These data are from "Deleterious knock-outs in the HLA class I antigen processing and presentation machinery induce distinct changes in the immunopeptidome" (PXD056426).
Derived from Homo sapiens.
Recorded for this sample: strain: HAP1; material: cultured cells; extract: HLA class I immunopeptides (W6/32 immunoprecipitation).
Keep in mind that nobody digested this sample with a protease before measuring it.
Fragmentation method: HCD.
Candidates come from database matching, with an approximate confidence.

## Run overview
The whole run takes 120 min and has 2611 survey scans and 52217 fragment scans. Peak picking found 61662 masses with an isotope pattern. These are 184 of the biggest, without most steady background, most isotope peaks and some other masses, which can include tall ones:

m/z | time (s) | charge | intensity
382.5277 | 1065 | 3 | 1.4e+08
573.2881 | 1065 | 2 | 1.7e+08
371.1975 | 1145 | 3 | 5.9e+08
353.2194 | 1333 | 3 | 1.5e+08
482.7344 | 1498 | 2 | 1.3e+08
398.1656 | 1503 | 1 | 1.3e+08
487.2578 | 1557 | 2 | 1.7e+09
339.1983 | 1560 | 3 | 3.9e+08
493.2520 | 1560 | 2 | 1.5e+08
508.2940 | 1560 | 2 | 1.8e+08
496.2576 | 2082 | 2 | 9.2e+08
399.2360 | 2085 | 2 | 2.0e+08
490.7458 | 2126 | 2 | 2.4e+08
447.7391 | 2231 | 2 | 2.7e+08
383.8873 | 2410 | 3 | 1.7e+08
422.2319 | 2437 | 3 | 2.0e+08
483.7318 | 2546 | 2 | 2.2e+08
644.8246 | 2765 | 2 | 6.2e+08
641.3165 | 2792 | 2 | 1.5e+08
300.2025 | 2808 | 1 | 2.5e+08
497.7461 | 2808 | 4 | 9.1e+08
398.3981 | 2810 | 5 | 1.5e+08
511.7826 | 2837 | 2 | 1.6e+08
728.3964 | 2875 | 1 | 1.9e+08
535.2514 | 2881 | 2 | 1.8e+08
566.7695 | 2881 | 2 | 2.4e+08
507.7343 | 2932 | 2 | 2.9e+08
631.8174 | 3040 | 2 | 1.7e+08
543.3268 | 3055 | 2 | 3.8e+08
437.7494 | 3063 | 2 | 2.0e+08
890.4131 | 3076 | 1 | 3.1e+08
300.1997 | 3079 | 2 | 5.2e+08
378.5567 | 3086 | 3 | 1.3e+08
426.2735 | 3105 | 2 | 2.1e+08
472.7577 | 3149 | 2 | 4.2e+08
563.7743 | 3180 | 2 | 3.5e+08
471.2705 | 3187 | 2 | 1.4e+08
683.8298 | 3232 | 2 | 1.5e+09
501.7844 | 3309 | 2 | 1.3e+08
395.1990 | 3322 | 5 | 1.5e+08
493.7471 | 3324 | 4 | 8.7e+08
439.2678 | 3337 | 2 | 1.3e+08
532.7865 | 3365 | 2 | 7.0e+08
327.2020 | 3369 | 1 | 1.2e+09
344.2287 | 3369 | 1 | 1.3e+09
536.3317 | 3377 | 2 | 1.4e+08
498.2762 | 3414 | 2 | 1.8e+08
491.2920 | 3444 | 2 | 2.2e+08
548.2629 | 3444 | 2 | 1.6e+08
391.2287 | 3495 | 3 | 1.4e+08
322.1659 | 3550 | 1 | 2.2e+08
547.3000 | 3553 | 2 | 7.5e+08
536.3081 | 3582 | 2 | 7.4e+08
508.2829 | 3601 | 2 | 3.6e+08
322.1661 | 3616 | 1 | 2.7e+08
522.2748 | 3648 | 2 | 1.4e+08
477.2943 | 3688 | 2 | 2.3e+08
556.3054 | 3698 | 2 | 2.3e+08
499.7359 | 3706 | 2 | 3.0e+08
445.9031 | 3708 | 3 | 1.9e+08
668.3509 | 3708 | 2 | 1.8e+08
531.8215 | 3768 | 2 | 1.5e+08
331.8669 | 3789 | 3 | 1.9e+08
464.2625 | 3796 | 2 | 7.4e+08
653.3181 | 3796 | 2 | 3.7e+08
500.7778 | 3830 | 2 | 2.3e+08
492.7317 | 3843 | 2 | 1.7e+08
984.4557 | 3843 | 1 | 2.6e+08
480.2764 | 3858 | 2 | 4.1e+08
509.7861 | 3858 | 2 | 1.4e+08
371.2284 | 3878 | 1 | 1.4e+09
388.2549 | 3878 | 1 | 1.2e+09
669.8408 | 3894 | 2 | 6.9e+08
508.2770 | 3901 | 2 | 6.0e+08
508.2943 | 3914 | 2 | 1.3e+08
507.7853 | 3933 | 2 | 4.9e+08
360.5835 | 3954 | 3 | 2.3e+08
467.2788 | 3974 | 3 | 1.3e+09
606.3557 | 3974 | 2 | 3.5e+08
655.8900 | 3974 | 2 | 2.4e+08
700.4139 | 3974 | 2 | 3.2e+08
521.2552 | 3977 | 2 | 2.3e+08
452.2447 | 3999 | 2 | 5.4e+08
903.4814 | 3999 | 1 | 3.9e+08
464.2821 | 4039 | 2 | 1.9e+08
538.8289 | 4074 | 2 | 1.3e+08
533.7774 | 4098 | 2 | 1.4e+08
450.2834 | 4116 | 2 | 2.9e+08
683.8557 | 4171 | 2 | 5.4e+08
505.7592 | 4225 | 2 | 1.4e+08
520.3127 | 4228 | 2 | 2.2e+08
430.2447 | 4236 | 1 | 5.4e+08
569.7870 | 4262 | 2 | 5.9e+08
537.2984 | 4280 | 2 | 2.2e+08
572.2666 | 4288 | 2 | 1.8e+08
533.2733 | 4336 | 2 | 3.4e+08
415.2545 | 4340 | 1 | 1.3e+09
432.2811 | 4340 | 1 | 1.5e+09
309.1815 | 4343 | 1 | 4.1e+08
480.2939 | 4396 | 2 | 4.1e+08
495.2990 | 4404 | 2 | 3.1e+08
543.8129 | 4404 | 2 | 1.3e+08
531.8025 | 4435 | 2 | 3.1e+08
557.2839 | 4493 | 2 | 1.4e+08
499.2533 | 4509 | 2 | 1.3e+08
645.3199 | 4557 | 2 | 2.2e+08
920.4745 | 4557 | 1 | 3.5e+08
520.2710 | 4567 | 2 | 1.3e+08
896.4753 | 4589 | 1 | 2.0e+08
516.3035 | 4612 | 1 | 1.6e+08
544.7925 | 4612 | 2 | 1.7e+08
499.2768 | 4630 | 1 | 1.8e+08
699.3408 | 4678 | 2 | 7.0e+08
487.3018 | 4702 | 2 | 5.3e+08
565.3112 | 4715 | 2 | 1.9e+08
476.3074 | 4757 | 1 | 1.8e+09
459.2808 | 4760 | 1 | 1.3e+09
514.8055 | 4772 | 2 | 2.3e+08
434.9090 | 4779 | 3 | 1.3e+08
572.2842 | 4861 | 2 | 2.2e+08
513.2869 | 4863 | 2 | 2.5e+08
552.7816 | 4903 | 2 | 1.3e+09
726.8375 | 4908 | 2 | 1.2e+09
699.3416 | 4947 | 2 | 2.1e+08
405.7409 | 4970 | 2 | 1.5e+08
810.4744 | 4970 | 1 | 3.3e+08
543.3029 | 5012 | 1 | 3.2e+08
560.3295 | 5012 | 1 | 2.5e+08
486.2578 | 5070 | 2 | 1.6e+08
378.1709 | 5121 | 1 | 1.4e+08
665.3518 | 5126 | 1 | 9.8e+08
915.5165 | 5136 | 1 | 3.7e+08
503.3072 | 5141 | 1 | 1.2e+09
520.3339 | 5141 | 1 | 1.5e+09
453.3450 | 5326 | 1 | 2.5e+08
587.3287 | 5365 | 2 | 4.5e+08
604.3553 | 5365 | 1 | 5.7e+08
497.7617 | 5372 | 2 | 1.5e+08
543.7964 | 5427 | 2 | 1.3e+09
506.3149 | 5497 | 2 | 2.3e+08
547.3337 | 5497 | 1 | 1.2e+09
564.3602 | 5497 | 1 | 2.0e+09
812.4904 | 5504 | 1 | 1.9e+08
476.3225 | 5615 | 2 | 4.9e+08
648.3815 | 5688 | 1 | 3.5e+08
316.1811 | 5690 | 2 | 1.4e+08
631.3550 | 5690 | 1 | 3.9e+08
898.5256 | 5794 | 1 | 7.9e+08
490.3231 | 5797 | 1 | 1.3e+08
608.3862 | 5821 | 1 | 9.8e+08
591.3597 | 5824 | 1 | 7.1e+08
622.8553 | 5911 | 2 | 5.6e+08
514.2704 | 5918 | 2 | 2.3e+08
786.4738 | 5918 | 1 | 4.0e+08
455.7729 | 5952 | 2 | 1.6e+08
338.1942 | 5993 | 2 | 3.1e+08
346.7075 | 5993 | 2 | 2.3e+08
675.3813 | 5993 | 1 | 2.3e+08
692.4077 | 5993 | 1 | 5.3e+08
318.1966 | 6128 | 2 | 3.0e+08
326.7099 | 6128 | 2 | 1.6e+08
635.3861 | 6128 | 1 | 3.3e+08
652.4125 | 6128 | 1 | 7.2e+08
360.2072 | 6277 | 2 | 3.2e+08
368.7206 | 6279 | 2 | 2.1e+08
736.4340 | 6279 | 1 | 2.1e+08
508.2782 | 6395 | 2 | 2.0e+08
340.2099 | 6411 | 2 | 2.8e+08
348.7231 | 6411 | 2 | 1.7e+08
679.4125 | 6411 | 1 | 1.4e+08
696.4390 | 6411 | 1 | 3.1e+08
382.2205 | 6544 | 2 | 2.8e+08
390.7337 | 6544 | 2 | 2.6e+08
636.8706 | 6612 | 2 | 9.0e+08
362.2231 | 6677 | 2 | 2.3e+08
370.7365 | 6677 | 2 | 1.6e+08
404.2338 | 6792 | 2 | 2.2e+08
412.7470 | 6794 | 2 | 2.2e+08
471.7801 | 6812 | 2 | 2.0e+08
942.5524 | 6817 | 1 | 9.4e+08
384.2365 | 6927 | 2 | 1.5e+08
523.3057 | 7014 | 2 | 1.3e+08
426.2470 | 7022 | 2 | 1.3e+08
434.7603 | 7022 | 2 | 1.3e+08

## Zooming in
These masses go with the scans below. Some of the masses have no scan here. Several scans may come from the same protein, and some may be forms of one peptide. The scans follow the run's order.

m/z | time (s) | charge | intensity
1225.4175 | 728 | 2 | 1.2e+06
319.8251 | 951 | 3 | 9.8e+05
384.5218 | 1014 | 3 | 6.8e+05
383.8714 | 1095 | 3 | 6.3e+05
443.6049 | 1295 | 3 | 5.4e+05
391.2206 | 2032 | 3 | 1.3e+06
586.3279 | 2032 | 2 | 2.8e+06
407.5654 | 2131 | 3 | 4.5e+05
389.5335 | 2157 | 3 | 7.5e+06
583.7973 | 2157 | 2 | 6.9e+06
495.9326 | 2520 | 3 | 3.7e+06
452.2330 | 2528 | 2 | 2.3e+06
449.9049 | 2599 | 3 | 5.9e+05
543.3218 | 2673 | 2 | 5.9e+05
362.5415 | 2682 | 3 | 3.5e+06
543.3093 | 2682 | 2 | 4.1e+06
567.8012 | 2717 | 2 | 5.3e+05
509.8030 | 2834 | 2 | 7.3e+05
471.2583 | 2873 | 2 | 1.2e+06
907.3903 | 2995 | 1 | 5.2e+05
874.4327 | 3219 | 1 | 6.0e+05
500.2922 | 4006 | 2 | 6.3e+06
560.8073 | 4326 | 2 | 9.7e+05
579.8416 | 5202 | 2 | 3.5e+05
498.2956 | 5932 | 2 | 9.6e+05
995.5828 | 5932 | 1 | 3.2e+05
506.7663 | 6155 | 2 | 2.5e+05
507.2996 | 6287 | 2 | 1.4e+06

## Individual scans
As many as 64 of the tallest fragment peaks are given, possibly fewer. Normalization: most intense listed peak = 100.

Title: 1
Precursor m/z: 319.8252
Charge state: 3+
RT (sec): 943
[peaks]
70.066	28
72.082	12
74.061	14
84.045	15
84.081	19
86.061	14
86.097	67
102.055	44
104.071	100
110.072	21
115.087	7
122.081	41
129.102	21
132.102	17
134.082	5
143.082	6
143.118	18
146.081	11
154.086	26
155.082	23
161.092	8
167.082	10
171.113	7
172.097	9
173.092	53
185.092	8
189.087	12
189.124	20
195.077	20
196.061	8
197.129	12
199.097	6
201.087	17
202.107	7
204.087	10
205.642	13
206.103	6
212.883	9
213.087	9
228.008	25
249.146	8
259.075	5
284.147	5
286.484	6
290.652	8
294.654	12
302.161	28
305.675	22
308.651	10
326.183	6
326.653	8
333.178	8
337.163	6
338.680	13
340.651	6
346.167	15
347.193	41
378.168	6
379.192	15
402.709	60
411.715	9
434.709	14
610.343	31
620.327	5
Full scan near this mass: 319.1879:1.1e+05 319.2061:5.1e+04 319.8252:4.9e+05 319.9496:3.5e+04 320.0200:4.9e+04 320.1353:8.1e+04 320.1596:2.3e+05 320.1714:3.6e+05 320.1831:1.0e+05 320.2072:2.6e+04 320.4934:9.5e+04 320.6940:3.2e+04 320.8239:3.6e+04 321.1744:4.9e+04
Matched peaks:
ion	m/z
y1	132.10
y2	189.12
y3	326.18
y6	610.34
y6²⁺	305.68
y7²⁺	379.19
b2	201.09
y2-H2O	171.11
y7-CH4SO²⁺	347.19
y8-H2O²⁺	434.71
a2	173.09
imm. E-H2O	84.05
imm. L/I	86.10
imm. E	102.06
imm. H	110.07
Proposed sequence: AEM[Oxidation]GARHGL
Confidence: 0.95

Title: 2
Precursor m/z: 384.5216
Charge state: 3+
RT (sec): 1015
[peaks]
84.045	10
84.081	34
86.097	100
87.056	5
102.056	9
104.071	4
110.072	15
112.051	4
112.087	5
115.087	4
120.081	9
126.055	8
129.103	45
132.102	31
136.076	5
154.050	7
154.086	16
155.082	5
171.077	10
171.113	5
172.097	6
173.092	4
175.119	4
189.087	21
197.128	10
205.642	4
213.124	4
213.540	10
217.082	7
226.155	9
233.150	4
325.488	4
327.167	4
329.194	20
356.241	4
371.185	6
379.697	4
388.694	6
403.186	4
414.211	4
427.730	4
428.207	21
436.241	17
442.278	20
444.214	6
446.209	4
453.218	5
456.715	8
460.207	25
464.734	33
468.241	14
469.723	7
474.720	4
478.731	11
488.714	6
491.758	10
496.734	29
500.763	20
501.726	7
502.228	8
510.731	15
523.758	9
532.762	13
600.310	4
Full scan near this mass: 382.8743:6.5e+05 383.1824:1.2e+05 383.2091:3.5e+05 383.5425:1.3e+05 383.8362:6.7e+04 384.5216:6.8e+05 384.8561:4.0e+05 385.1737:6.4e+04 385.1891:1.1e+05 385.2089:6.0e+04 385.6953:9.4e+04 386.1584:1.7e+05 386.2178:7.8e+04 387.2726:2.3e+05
Matched peaks:
ion	m/z
y1	132.10
y2	233.15
y7²⁺	468.24
y8²⁺	532.76
b2	217.08
b4	502.23
b6²⁺	403.19
b7²⁺	460.21
b8²⁺	510.73
y7-CH4SO²⁺	436.24
y8-CH4SO²⁺	500.76
y8-H2O²⁺	523.76
b8-H2O²⁺	501.73
a2	189.09
imm. E-H2O	84.05
imm. L/I	86.10
imm. N	87.06
imm. E	102.06
imm. R-NH3	112.09
Proposed sequence: SEREM[Oxidation]RNTL
Confidence: 0.99

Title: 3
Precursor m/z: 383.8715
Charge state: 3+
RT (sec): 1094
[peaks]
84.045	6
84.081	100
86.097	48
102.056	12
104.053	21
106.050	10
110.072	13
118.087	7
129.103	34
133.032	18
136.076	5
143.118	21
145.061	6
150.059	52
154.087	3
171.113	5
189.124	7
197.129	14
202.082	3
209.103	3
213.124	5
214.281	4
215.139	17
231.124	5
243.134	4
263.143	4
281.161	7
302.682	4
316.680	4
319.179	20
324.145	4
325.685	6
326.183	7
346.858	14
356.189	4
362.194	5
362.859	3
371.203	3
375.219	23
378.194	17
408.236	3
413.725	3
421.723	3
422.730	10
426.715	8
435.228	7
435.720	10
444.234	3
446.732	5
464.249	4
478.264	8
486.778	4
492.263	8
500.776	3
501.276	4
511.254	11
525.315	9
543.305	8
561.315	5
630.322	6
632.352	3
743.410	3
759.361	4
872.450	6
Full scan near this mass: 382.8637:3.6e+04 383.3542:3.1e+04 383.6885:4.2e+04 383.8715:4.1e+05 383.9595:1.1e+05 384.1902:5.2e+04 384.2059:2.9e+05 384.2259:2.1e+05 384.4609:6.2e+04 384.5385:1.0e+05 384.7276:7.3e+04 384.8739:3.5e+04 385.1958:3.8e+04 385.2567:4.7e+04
Matched peaks:
ion	m/z
y1	150.06
y2	263.14
y7²⁺	446.73
y8²⁺	511.25
b4	501.28
b5	630.32
b7²⁺	444.23
b8²⁺	500.78
b6-NH3²⁺	371.20
b7-H2O²⁺	435.23
b7-NH3²⁺	435.72
b8-NH3²⁺	492.26
precursor-NH3³⁺	378.19
imm. E-H2O	84.05
imm. K-NH3	84.08
imm. L/I	86.10
imm. E	102.06
imm. M	104.05
Proposed sequence: KESREKELM
Confidence: 0.95

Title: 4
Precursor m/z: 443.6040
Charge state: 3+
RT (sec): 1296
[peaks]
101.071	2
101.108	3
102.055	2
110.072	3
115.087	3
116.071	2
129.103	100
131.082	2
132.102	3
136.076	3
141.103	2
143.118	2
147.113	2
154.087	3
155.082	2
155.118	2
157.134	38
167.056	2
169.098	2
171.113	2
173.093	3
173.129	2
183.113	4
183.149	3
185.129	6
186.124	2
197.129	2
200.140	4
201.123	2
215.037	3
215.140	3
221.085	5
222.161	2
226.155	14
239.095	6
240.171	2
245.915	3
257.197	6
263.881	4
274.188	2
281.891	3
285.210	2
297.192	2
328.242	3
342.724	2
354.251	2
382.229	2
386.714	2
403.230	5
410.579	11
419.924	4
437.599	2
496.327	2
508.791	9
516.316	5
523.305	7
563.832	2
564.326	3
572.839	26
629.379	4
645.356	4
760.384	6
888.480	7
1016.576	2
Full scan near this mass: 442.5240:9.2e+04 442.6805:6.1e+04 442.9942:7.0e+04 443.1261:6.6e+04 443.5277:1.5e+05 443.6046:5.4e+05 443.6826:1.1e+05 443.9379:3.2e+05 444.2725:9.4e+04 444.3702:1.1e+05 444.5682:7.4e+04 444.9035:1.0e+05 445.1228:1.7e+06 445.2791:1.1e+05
Matched peaks:
ion	m/z
y2	274.19
y3	403.23
y4	516.32
y5	645.36
y6	760.38
y7	888.48
y8	1016.58
y8²⁺	508.79
y9²⁺	572.84
y9³⁺	382.23
y10²⁺	629.38
y10³⁺	419.92
b2	185.13
b5²⁺	285.21
b6²⁺	342.72
y9-H2O²⁺	563.83
y9-NH3²⁺	564.33
a2	157.13
precursor-H2O³⁺	437.60
imm. K	101.11
imm. E	102.06
Proposed sequence: AIKKKDELERV
Confidence: 0.99

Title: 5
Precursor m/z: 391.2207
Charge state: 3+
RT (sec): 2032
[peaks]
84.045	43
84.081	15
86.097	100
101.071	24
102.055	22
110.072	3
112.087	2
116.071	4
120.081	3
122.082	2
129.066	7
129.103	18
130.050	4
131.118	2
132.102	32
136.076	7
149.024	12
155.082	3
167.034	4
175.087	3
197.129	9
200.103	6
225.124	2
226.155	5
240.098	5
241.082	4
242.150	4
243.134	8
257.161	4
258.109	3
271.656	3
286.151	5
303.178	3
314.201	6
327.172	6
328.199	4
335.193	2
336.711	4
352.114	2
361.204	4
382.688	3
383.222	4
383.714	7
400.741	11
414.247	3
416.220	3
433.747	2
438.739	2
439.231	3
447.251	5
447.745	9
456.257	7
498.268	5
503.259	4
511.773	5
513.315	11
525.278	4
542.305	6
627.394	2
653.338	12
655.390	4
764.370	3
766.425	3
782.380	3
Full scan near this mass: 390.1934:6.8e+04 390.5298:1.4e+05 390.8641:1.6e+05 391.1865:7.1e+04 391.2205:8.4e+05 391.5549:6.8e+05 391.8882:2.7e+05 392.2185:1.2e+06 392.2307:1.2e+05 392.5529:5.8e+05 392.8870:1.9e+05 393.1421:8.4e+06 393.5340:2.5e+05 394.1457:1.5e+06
Matched peaks:
ion	m/z
y1	132.10
b2	286.15
b3	414.25
b4	542.31
b4²⁺	271.66
b5	655.39
b5²⁺	328.20
b7²⁺	456.26
y2-H2O	243.13
b4-NH3	525.28
b6-NH3	766.43
b6-H2O²⁺	383.22
b6-NH3²⁺	383.71
b7-H2O²⁺	447.25
b7-NH3²⁺	447.75
b8-H2O²⁺	511.77
a5	627.39
int. QE-H2O	240.10
int. QL	242.15
int. KQ	257.16
int. QE	258.11
int. QLQQ	498.27
imm. E-H2O	84.05
imm. K-NH3	84.08
imm. L/I	86.10
imm. Q	101.07
imm. E	102.06
imm. R-NH3	112.09
Proposed sequence: REKQLQQEL
Confidence: 0.99

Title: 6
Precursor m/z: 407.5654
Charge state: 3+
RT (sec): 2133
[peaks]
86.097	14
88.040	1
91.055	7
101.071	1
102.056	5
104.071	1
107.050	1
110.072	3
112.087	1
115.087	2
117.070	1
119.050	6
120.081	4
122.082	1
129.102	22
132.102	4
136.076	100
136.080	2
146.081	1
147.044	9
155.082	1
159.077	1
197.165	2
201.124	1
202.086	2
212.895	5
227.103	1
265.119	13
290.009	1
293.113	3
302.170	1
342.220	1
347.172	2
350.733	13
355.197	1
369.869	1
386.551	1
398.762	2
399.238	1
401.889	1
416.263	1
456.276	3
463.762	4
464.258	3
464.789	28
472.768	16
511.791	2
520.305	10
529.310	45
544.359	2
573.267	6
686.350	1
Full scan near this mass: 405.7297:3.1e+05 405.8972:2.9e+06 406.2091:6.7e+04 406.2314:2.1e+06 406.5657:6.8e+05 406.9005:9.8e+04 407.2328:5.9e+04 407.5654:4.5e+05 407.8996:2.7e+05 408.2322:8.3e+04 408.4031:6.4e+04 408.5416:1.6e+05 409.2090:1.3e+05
Matched peaks:
ion	m/z
y1	132.10
y3	416.26
y4	544.36
y5²⁺	350.73
y7²⁺	464.79
y8²⁺	529.31
b2	293.11
y3-NH3	399.24
y5-NH3²⁺	342.22
y6-NH3²⁺	398.76
y7-NH3²⁺	456.28
y8-H2O²⁺	520.31
a2	265.12
precursor-NH3³⁺	401.89
imm. L/I	86.10
imm. D	88.04
imm. Q	101.07
imm. E	102.06
imm. R-NH3	112.09
imm. Y	136.08
Proposed sequence: YEDLRKQRL
Confidence: 0.99

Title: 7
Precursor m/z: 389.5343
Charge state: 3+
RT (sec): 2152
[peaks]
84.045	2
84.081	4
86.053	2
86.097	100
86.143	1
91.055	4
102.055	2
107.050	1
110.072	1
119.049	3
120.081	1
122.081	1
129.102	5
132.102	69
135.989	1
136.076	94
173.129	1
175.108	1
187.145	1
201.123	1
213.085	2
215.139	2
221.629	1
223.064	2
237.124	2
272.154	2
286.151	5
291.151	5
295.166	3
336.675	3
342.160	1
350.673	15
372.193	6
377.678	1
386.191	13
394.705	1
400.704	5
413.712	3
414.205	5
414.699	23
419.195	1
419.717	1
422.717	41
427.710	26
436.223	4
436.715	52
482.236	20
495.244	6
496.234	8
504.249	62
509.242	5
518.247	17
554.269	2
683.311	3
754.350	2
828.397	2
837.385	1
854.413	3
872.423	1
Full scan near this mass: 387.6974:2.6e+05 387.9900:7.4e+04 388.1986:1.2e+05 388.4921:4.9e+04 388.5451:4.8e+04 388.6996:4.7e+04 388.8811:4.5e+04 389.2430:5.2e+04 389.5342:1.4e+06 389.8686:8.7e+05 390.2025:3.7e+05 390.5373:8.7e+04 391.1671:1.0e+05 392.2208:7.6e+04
Matched peaks:
ion	m/z
y1	132.10
y2	295.17
b2	286.15
b3²⁺	221.63
b5²⁺	350.67
b6²⁺	386.19
b7	872.42
b7²⁺	436.72
b8²⁺	518.25
b4-NH3	554.27
b5-NH3	683.31
b5-NH3²⁺	342.16
b6-NH3	754.35
b6-NH3²⁺	377.68
b7-H2O	854.41
b7-H2O²⁺	427.71
b8-H2O²⁺	509.24
imm. E-H2O	84.05
imm. L/I	86.10
imm. E	102.06
imm. Y	136.08
Proposed sequence: REREEATYL
Confidence: 0.99

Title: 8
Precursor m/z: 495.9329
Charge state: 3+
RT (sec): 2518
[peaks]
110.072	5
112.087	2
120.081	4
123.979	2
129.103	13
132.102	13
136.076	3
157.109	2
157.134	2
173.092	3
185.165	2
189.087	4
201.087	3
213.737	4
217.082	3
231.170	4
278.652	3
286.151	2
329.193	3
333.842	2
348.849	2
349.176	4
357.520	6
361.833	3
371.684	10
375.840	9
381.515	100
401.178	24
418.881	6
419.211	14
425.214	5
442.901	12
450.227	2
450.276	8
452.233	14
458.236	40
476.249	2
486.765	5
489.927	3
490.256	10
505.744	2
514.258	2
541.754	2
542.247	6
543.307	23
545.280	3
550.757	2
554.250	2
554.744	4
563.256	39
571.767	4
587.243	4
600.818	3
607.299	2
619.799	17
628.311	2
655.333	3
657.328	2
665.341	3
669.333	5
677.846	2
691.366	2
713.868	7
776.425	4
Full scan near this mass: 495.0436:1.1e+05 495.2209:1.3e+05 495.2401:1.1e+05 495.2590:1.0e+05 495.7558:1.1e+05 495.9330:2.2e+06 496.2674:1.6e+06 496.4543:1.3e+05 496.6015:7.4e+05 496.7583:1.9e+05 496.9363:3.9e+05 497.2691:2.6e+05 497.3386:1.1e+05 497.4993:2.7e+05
Matched peaks:
ion	m/z
y1	132.10
y2	231.17
y7²⁺	450.28
y9²⁺	543.31
y10²⁺	600.82
y11²⁺	665.34
b2	286.15
b3	401.18
b5	587.24
b7²⁺	450.23
b8²⁺	514.26
b9²⁺	571.77
b10²⁺	628.31
b11²⁺	677.85
b8-NH3²⁺	505.74
b9-NH3²⁺	563.26
b10-NH3²⁺	619.80
b11-NH3²⁺	669.33
precursor-H2O³⁺	489.93
precursor-NH3³⁺	490.26
imm. R-NH3	112.09
Proposed sequence: REDGERRQDIVL
Confidence: 0.99

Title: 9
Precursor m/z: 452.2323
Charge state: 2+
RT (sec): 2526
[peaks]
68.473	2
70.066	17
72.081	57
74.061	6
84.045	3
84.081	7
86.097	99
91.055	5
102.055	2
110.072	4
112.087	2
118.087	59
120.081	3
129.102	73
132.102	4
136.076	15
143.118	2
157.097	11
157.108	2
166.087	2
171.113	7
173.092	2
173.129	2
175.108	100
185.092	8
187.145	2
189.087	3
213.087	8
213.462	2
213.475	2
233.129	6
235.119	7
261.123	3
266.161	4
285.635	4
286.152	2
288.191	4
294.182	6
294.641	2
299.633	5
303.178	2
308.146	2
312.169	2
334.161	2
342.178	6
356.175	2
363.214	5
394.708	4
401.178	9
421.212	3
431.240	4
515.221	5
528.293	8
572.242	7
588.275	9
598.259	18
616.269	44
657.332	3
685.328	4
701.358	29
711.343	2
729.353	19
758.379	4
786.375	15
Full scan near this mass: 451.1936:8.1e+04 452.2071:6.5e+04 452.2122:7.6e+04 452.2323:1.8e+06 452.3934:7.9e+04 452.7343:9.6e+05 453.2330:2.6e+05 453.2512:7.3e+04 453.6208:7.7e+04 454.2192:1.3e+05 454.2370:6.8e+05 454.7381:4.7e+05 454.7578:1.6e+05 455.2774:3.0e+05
Matched peaks:
ion	m/z
y1	118.09
y2	175.11
y3	288.19
b2	286.15
b3	401.18
b5	515.22
b6	616.27
b7	729.35
b8	786.38
y2-H2O	157.10
b6-H2O	598.26
b6-H2O²⁺	299.63
b7-H2O	711.34
b7-H2O²⁺	356.18
a6	588.28
a7	701.36
a8	758.38
int. LG-CO	143.12
int. LG	171.11
imm. V	72.08
imm. T	74.06
imm. E-H2O	84.05
imm. L/I	86.10
imm. E	102.06
imm. R-NH3	112.09
Proposed sequence: REDGGTLGV
Confidence: 0.99

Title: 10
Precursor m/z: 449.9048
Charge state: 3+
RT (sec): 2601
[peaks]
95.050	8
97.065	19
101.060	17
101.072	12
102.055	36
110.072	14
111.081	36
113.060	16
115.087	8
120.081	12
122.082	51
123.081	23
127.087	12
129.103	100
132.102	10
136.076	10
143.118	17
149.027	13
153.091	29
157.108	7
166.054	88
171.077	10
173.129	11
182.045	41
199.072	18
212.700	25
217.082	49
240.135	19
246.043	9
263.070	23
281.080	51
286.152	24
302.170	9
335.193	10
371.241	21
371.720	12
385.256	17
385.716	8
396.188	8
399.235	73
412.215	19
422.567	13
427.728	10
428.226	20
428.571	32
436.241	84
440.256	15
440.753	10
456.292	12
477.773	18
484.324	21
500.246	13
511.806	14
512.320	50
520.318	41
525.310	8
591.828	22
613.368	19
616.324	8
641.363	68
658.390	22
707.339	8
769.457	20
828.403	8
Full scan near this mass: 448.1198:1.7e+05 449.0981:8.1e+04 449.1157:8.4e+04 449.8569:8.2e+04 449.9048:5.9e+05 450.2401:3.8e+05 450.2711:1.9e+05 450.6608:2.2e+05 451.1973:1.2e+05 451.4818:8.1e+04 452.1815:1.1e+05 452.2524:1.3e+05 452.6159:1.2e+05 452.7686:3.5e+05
Matched peaks:
ion	m/z
y1	166.05
y2	281.08
y6	707.34
b2	286.15
b3	399.24
b4	512.32
b5	641.36
b6	769.46
b8²⁺	477.77
b10²⁺	591.83
y2-CH4SO	217.08
y2-H2O	263.07
b7-H2O²⁺	440.26
b7-NH3²⁺	440.75
b9-H2O²⁺	525.31
a3	371.24
a4	484.32
a5	613.37
precursor-CH4SO³⁺	428.57
imm. Q	101.07
imm. E	102.06
Proposed sequence: RELLEKQGIDM[Oxidation]
Confidence: 0.99

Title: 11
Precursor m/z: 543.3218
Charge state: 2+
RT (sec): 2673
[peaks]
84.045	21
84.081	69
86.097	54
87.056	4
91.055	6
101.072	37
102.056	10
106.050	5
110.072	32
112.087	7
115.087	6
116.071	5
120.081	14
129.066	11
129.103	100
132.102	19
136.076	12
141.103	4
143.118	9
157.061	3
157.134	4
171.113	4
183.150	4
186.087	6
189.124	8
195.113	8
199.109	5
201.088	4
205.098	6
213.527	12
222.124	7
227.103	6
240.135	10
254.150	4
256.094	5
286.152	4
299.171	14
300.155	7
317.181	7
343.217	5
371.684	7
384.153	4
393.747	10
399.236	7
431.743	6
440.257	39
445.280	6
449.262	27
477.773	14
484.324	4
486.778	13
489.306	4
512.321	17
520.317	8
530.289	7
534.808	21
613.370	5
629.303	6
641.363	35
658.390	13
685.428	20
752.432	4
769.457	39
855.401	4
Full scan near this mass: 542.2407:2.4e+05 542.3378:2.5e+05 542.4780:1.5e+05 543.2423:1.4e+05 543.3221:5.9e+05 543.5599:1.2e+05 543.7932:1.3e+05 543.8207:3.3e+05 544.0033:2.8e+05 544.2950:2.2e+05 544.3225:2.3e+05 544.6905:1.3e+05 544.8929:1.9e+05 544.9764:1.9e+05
Relative to scan 10, this peptide measures about 262.06 Da lighter. Recurring here: that scan's b2, b3, b4, b5, b6 and b8²⁺. Moved by the same mass: scan 10's y6 to 445.28 (y4 here).
Matched peaks:
ion	m/z
y1	132.10
y2	189.12
y3	317.18
y4	445.28
b2	286.15
b3	399.24
b4	512.32
b5	641.36
b6	769.46
b7²⁺	449.26
b8²⁺	477.77
y2-H2O	171.11
y3-H2O	299.17
y3-NH3	300.16
b6-NH3	752.43
b7-H2O²⁺	440.26
a4	484.32
a5	613.37
precursor-NH3²⁺	534.81
imm. E-H2O	84.05
imm. K-NH3	84.08
imm. L/I	86.10
imm. Q	101.07
imm. E	102.06
imm. R-NH3	112.09
Proposed sequence: RELLEKQGI
Confidence: 0.99

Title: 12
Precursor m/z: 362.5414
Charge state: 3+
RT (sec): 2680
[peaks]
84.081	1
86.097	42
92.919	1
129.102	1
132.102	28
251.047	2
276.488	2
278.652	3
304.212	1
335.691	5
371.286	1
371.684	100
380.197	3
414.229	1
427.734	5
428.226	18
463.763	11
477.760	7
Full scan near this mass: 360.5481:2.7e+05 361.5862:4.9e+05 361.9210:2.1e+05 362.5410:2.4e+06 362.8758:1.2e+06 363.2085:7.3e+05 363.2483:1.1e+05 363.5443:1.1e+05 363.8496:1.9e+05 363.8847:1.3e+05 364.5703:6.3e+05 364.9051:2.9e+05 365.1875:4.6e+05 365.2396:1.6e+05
Compared with scan 8, the neutral mass is about 400.17 Da lighter. Shared peaks include scan 8's y1. Shifted by that mass, divided by the ion's charge: scan 8's b9²⁺ to 371.68 (b6²⁺ here), b10²⁺ to 428.23 (b7²⁺ here), b11²⁺ to 477.76 (b8²⁺ here).
Matched peaks:
ion	m/z
y1	132.10
b6²⁺	371.68
b7²⁺	428.23
b8²⁺	477.76
imm. L/I	86.10
Proposed sequence: GERRQDIVL
Confidence: 0.90

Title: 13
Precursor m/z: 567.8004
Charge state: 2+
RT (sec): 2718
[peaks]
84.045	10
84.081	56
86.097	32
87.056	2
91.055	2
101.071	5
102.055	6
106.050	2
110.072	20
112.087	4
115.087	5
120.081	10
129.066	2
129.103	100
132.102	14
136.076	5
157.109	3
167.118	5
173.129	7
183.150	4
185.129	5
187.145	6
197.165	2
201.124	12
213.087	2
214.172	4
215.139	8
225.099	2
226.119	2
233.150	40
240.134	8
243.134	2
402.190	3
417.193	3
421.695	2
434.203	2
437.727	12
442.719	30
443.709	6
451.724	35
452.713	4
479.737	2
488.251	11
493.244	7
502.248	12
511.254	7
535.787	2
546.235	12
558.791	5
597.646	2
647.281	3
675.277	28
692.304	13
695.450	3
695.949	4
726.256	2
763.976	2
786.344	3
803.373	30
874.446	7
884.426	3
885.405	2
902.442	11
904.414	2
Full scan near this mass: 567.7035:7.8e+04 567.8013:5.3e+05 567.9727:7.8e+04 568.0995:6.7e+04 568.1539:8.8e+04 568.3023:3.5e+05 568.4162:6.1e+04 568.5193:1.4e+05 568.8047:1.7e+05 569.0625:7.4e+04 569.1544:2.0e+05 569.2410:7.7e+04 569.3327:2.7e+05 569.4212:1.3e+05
Matched peaks:
ion	m/z
y1	132.10
y2	233.15
b3	417.19
b4	546.24
b5	675.28
b6	803.37
b6²⁺	402.19
b7	902.44
b7²⁺	451.72
b8²⁺	502.25
y2-H2O	215.14
b6-NH3	786.34
b7-H2O	884.43
b7-H2O²⁺	442.72
b8-H2O²⁺	493.24
a5	647.28
a7	874.45
precursor-H2O²⁺	558.79
int. VT-CO	173.13
int. VT	201.12
imm. E-H2O	84.05
imm. K-NH3	84.08
imm. L/I	86.10
imm. E	102.06
imm. R-NH3	112.09
Proposed sequence: REMEEKVTL
Confidence: 0.99

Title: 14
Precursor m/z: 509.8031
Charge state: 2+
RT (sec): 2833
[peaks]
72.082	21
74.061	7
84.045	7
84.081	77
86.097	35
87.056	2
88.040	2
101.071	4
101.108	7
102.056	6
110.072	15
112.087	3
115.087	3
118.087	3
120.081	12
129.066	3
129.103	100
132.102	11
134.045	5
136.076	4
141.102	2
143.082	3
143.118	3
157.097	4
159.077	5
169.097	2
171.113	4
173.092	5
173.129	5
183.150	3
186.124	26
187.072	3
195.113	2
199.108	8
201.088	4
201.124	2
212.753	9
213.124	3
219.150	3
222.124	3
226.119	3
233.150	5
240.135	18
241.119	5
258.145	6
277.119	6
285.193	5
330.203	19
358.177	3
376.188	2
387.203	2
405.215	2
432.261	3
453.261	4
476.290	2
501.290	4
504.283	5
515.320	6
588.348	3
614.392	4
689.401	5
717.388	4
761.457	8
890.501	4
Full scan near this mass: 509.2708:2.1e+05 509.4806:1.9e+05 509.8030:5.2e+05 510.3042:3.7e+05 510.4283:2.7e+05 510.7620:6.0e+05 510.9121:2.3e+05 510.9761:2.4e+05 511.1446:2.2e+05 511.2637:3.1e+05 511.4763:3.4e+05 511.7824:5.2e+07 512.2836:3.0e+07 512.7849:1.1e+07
Matched peaks:
ion	m/z
y1	132.10
y2	233.15
y3	330.20
y5	515.32
y6	614.39
y7	761.46
y8	890.50
b2	258.15
b3	405.22
b4	504.28
b6	689.40
b2-H2O	240.14
b2-NH3	241.12
b3-H2O	387.20
a1	101.11
a4	476.29
precursor-NH3²⁺	501.29
int. VGK	285.19
int. EFV-H2O	358.18
int. EFV	376.19
int. FVGK	432.26
imm. V	72.08
imm. T	74.06
imm. E-H2O	84.05
imm. K-NH3	84.08
imm. L/I	86.10
imm. E	102.06
imm. F	120.08
Proposed sequence: KEFVGKPTI
Confidence: 0.99

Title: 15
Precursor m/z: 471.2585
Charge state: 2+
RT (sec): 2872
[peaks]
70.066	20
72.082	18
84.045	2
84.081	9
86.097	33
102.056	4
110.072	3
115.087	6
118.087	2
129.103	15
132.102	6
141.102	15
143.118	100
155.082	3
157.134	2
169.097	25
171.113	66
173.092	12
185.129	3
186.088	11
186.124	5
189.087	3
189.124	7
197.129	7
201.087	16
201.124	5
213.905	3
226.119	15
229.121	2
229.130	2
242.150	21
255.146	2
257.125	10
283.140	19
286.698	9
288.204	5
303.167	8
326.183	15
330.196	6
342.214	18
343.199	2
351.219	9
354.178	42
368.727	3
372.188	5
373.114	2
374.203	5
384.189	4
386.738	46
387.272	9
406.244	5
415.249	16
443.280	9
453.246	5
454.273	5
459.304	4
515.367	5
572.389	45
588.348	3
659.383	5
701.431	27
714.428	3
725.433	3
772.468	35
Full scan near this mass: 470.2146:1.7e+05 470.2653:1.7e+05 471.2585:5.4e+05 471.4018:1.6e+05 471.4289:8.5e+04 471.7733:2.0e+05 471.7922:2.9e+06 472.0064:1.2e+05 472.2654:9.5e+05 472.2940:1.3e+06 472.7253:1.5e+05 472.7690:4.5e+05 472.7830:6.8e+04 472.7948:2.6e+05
Matched peaks: -
Proposed sequence: none found
Several fragments fit a peptide of similar m/z: GLAEGKVRL [z=2] - y1 132.10, b2 171.11, b3 242.15, y2 288.20, y3 387.27, y4 515.37, y5 572.39, y6 701.43, y7 772.47

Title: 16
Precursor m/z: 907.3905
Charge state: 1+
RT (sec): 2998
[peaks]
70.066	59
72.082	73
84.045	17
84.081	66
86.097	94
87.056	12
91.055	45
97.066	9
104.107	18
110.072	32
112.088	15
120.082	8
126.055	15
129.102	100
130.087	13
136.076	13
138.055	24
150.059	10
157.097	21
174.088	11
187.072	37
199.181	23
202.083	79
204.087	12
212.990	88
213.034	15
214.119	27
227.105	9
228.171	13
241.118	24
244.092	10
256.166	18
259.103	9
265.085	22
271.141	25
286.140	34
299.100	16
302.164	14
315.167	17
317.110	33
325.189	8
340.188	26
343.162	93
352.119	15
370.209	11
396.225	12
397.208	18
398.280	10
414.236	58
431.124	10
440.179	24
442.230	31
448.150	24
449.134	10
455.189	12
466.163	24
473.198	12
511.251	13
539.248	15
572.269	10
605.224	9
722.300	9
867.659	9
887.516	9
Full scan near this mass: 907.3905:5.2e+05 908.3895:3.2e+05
Matched peaks:
ion	m/z
y1	150.06
y2	265.09
y3	352.12
y4	466.16
b2	187.07
b3	286.14
b4	343.16
b5	442.23
y4-H2O	448.15
y4-NH3	449.13
y6-NH3	605.22
b6-NH3	539.25
a4	315.17
a5	414.24
int. VGV	256.17
int. GVN	271.14
int. NSD-H2O	299.10
int. NSD	317.11
int. VGVN	370.21
imm. V	72.08
imm. E-H2O	84.05
imm. N	87.06
Proposed sequence: GEVGVNSDM
Confidence: 0.99

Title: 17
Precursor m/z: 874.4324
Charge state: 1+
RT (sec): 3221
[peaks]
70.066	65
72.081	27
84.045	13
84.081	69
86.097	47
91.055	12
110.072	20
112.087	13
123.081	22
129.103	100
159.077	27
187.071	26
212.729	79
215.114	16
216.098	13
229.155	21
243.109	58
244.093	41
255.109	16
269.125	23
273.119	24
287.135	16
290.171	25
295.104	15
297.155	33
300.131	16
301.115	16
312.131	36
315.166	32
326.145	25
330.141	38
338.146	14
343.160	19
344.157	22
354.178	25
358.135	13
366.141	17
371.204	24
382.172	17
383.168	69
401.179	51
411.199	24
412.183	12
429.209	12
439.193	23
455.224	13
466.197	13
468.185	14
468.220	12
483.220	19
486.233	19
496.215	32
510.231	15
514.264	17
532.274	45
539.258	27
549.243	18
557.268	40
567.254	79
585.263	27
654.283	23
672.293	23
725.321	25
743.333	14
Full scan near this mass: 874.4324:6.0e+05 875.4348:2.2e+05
Matched peaks:
ion	m/z
y3	290.17
y7	532.27
b2	187.07
b3	244.09
b4	343.16
b8	585.26
b9	672.29
b10	743.33
y7-H2O	514.26
b5-H2O	382.17
b6-H2O	439.19
b7-H2O	496.22
b8-H2O	567.25
b9-H2O	654.28
b10-H2O	725.32
a2	159.08
a3	216.10
a4	315.17
a8	557.27
int. GGGA	243.11
int. GGAS	273.12
int. GASA	287.14
imm. V	72.08
imm. E-H2O	84.05
imm. L/I	86.10
Proposed sequence: GEGVGGGASAL
Confidence: 0.99

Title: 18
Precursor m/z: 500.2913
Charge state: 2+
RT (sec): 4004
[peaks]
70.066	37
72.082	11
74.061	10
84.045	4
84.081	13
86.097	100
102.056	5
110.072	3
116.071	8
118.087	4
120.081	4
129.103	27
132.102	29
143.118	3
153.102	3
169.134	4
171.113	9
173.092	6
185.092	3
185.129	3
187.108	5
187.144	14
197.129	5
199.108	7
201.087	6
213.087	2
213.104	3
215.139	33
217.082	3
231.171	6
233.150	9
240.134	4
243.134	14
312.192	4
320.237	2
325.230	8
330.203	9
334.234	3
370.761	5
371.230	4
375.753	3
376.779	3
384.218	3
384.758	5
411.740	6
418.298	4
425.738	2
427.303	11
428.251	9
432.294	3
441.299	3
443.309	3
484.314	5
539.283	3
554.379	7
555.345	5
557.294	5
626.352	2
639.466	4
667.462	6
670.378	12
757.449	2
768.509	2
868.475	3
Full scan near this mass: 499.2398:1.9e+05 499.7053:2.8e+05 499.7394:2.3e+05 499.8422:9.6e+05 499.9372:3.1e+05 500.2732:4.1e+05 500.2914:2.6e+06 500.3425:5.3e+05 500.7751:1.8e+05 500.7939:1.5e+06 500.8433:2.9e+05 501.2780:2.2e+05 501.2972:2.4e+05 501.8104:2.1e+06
Matched peaks:
ion	m/z
y1	132.10
y2	233.15
y3	330.20
y7	757.45
b2	243.13
b3	371.23
b4	484.31
b6	670.38
b7²⁺	384.22
b8	868.48
y3-H2O	312.19
b8-H2O²⁺	425.74
a2	215.14
int. PT-CO	171.11
int. DP-CO	185.09
int. IA	185.13
int. PT	199.11
int. DP	213.09
int. KIAD	428.25
imm. P	70.07
imm. T	74.06
imm. E-H2O	84.05
imm. K-NH3	84.08
imm. L/I	86.10
imm. E	102.06
Proposed sequence: LEKIADPTL
Confidence: 0.99

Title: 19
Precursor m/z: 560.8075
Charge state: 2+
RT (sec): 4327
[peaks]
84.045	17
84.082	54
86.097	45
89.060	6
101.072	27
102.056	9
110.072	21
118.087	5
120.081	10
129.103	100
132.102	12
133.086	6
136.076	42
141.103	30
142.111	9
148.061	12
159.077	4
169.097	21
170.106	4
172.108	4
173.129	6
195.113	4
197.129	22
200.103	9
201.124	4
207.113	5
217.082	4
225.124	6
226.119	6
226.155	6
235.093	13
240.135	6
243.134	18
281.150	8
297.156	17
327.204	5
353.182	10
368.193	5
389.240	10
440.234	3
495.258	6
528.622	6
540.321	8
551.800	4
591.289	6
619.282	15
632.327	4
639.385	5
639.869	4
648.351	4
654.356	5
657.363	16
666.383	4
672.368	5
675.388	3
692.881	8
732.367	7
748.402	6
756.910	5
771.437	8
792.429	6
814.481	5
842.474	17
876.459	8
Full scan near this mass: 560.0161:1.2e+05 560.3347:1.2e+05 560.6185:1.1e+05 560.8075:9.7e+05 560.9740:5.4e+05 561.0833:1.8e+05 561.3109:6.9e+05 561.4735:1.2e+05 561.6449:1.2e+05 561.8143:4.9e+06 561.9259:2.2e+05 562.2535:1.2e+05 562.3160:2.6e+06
Matched peaks:
ion	m/z
y1	132.10
y3	389.24
y5	639.39
b2	225.12
b3	353.18
b5	619.28
b6	732.37
b8²⁺	495.26
y2-H2O	243.13
y7-NH3²⁺	440.23
b2-H2O	207.11
a1	84.05
a2	197.13
a5	591.29
precursor-H2O²⁺	551.80
imm. K-NH3	84.08
imm. L/I	86.10
imm. Q	101.07
imm. E	102.06
imm. H	110.07
Proposed sequence: [Gln->pyro-Glu]-QLQEHIKEL
Confidence: 0.98

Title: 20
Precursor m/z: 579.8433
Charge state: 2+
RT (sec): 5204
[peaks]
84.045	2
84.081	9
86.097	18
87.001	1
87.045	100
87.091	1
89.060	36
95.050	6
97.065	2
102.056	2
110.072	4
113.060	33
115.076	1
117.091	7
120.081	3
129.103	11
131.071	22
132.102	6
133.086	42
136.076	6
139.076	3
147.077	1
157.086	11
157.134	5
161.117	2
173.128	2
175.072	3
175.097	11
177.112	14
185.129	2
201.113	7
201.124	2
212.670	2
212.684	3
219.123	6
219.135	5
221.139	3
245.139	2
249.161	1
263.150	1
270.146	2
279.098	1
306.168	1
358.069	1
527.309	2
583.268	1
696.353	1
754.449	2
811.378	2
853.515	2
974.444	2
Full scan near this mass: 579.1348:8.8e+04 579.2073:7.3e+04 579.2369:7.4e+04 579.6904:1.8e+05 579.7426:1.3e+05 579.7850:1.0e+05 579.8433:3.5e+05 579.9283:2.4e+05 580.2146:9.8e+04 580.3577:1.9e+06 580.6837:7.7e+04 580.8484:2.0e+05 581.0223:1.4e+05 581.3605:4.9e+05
Matched peaks:
ion	m/z
y1	132.10
y2	219.14
y3	306.17
b7	754.45
b8	853.52
y2-H2O	201.12
imm. E-H2O	84.05
imm. K-NH3	84.08
imm. L/I	86.10
imm. E	102.06
Proposed sequence: KELLNVGVSSL
Confidence: 0.90

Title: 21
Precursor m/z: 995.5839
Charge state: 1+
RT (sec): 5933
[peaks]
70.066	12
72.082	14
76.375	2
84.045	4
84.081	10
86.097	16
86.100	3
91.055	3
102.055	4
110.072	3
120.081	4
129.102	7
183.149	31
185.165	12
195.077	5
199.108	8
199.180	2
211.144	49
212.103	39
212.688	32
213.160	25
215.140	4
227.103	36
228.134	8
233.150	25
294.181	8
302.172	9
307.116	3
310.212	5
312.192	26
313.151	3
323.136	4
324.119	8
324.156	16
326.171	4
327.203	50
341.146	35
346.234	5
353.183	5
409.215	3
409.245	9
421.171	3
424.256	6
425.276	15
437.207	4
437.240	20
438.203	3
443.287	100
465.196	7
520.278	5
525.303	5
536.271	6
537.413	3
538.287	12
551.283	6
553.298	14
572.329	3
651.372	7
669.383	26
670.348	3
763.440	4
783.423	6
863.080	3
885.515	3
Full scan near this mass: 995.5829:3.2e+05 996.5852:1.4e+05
Matched peaks:
ion	m/z
y2	233.15
y3	346.23
y4	443.29
y5	572.33
y6	669.38
y7	783.42
b2	213.16
b3	327.20
b4	424.26
b5	553.30
b7	763.44
y2-H2O	215.14
y4-H2O	425.28
y6-H2O	651.37
b5-NH3	536.27
a2	185.17
a5	525.30
int. PI-CO	183.15
int. PE-CO	199.11
int. PI	211.14
int. NP	212.10
int. PE	227.10
int. IN	228.13
int. PIT-H2O	294.18
int. PIT	312.19
int. NPE-H2O	323.14
int. PEP	324.16
int. NPE	341.15
int. PEPI	437.24
int. PEPIT	538.29
imm. P	70.07
imm. V	72.08
imm. E-H2O	84.05
imm. L/I	86.10
imm. E	102.06
Proposed sequence: VINPEPITL
Confidence: 0.99

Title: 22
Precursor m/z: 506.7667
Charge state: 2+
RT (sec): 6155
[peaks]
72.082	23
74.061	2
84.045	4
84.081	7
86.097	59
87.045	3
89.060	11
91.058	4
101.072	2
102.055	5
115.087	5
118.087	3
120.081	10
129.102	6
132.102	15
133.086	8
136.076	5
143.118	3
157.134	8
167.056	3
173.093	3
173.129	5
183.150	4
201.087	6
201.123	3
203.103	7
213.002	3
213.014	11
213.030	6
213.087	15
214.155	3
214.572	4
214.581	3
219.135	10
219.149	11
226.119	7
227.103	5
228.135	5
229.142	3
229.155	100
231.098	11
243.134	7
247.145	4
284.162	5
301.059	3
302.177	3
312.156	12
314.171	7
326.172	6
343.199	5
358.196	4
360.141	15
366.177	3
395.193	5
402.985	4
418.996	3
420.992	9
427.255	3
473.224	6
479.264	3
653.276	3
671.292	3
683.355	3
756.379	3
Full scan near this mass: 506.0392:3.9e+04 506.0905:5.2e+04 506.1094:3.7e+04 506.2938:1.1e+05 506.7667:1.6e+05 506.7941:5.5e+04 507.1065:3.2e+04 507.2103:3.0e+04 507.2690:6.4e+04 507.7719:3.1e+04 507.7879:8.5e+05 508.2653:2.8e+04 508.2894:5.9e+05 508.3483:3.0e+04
Matched peaks:
ion	m/z
y1	132.10
y2	229.16
b2	231.10
b3	360.14
b4	473.22
b2-H2O	213.09
a1	74.06
a2	203.10
int. EL	243.13
int. PDV	312.16
int. LPD	326.17
imm. V	72.08
imm. E-H2O	84.05
imm. L/I	86.10
imm. E	102.06
Proposed sequence: TEELPDVPL
Confidence: 0.98

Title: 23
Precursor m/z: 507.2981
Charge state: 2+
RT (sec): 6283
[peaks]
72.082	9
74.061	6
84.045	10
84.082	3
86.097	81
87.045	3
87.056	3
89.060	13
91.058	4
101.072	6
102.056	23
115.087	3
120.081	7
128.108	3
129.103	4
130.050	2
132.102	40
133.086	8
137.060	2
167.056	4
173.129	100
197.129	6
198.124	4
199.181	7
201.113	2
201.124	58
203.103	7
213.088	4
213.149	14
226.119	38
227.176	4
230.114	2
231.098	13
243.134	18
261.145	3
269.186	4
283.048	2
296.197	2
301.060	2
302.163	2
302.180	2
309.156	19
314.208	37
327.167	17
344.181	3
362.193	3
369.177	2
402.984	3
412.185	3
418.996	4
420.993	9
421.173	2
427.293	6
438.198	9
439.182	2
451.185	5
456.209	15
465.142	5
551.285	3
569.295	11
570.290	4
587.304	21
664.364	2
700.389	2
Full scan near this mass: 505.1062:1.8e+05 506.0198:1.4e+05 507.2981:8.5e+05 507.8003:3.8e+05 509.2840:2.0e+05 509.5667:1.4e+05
Matched peaks:
ion	m/z
y1	132.10
y2	261.15
y3	362.19
y5	587.30
y6	700.39
b2	201.12
b3	314.21
b4	427.29
y2-H2O	243.13
y3-H2O	344.18
y5-H2O	569.30
b3-H2O	296.20
a2	173.13
int. PQ-CO	198.12
int. II-CO	199.18
int. TE-CO	203.10
int. TE-H2O	213.09
int. PQ	226.12
int. II	227.18
int. QT	230.11
int. TE	231.10
int. PQT-H2O	309.16
int. PQT	327.17
int. PQTE	456.21
imm. T	74.06
imm. E-H2O	84.05
imm. L/I	86.10
imm. Q	101.07
imm. E	102.06
Proposed sequence: SIILPQTEL
Confidence: 0.99

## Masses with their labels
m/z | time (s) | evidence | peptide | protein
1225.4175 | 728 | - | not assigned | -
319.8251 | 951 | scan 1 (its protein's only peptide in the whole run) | AEM[Oxidation]GARHGL | VARS2 (rests on one peptide)
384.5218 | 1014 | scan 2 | SEREM[Oxidation]RNTL | SMC4
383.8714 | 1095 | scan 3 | KESREKELM | SMC4
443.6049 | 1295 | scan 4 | AIKKKDELERV | RPS5
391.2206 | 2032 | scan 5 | REKQLQQEL | HDAC9
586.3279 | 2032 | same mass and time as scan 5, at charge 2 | REKQLQQEL | HDAC9
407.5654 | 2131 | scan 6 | YEDLRKQRL | SMC4
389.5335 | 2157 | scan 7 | REREEATYL | KIF1A
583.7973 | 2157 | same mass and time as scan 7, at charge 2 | REREEATYL | KIF1A
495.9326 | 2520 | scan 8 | REDGERRQDIVL | KIF1A
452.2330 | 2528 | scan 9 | REDGGTLGV | KIF1A (or a close relative)
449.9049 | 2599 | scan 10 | RELLEKQGIDM[Oxidation] | KIF1A (or a close relative)
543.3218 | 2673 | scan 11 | RELLEKQGI | KIF1A (or a close relative)
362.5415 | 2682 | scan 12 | GERRQDIVL | KIF1A
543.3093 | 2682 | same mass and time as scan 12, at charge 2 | GERRQDIVL | KIF1A
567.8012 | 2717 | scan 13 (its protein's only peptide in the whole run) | REMEEKVTL | NEK9 (rests on one peptide)
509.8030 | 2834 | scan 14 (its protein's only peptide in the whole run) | KEFVGKPTI | SETD5 (rests on one peptide)
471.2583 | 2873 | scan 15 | not assigned | -
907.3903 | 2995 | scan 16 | GEVGVNSDM | TASOR2
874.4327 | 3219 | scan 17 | GEGVGGGASAL | AGBL5
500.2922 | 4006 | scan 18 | LEKIADPTL | PDXDC1 (or a close relative)
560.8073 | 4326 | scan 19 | [Gln->pyro-Glu]-QLQEHIKEL | HDAC9
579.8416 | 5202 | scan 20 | KELLNVGVSSL | TASOR2
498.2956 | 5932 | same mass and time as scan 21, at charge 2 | VINPEPITL | TASOR2
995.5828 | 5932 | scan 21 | VINPEPITL | TASOR2
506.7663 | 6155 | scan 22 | TEELPDVPL | TRMT1
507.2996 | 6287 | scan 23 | SIILPQTEL | C9orf72

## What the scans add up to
- Scans 2, 3 and 6: 3 peptides of Structural maintenance of chromosomes protein 4 (SMC4, Q9NTJ3). These scans cover residues 478-486, 810-818 and 1124-1132 of its 1288 residues.
- Scans 5 and 19: 2 peptides of Histone deacetylase 9 (HDAC9, Q9UKV0). These scans cover residues 42-50 and 82-90 of its 1011 residues.
- Scans 7, 8, 9, 10, 11 and 12: 6 peptides of Kinesin-like protein KIF1A (KIF1A, Q12756). These scans cover residues 477-485, 520-531, 624-634 and 651-659 of its 1690 residues. 3 of the peptides could also come from a close relative.
- Scans 16, 20 and 21: 3 peptides of Protein TASOR 2 (TASOR2, Q5VWN6). These scans cover residues 1046-1054, 1742-1752 and 1814-1822 of its 2430 residues.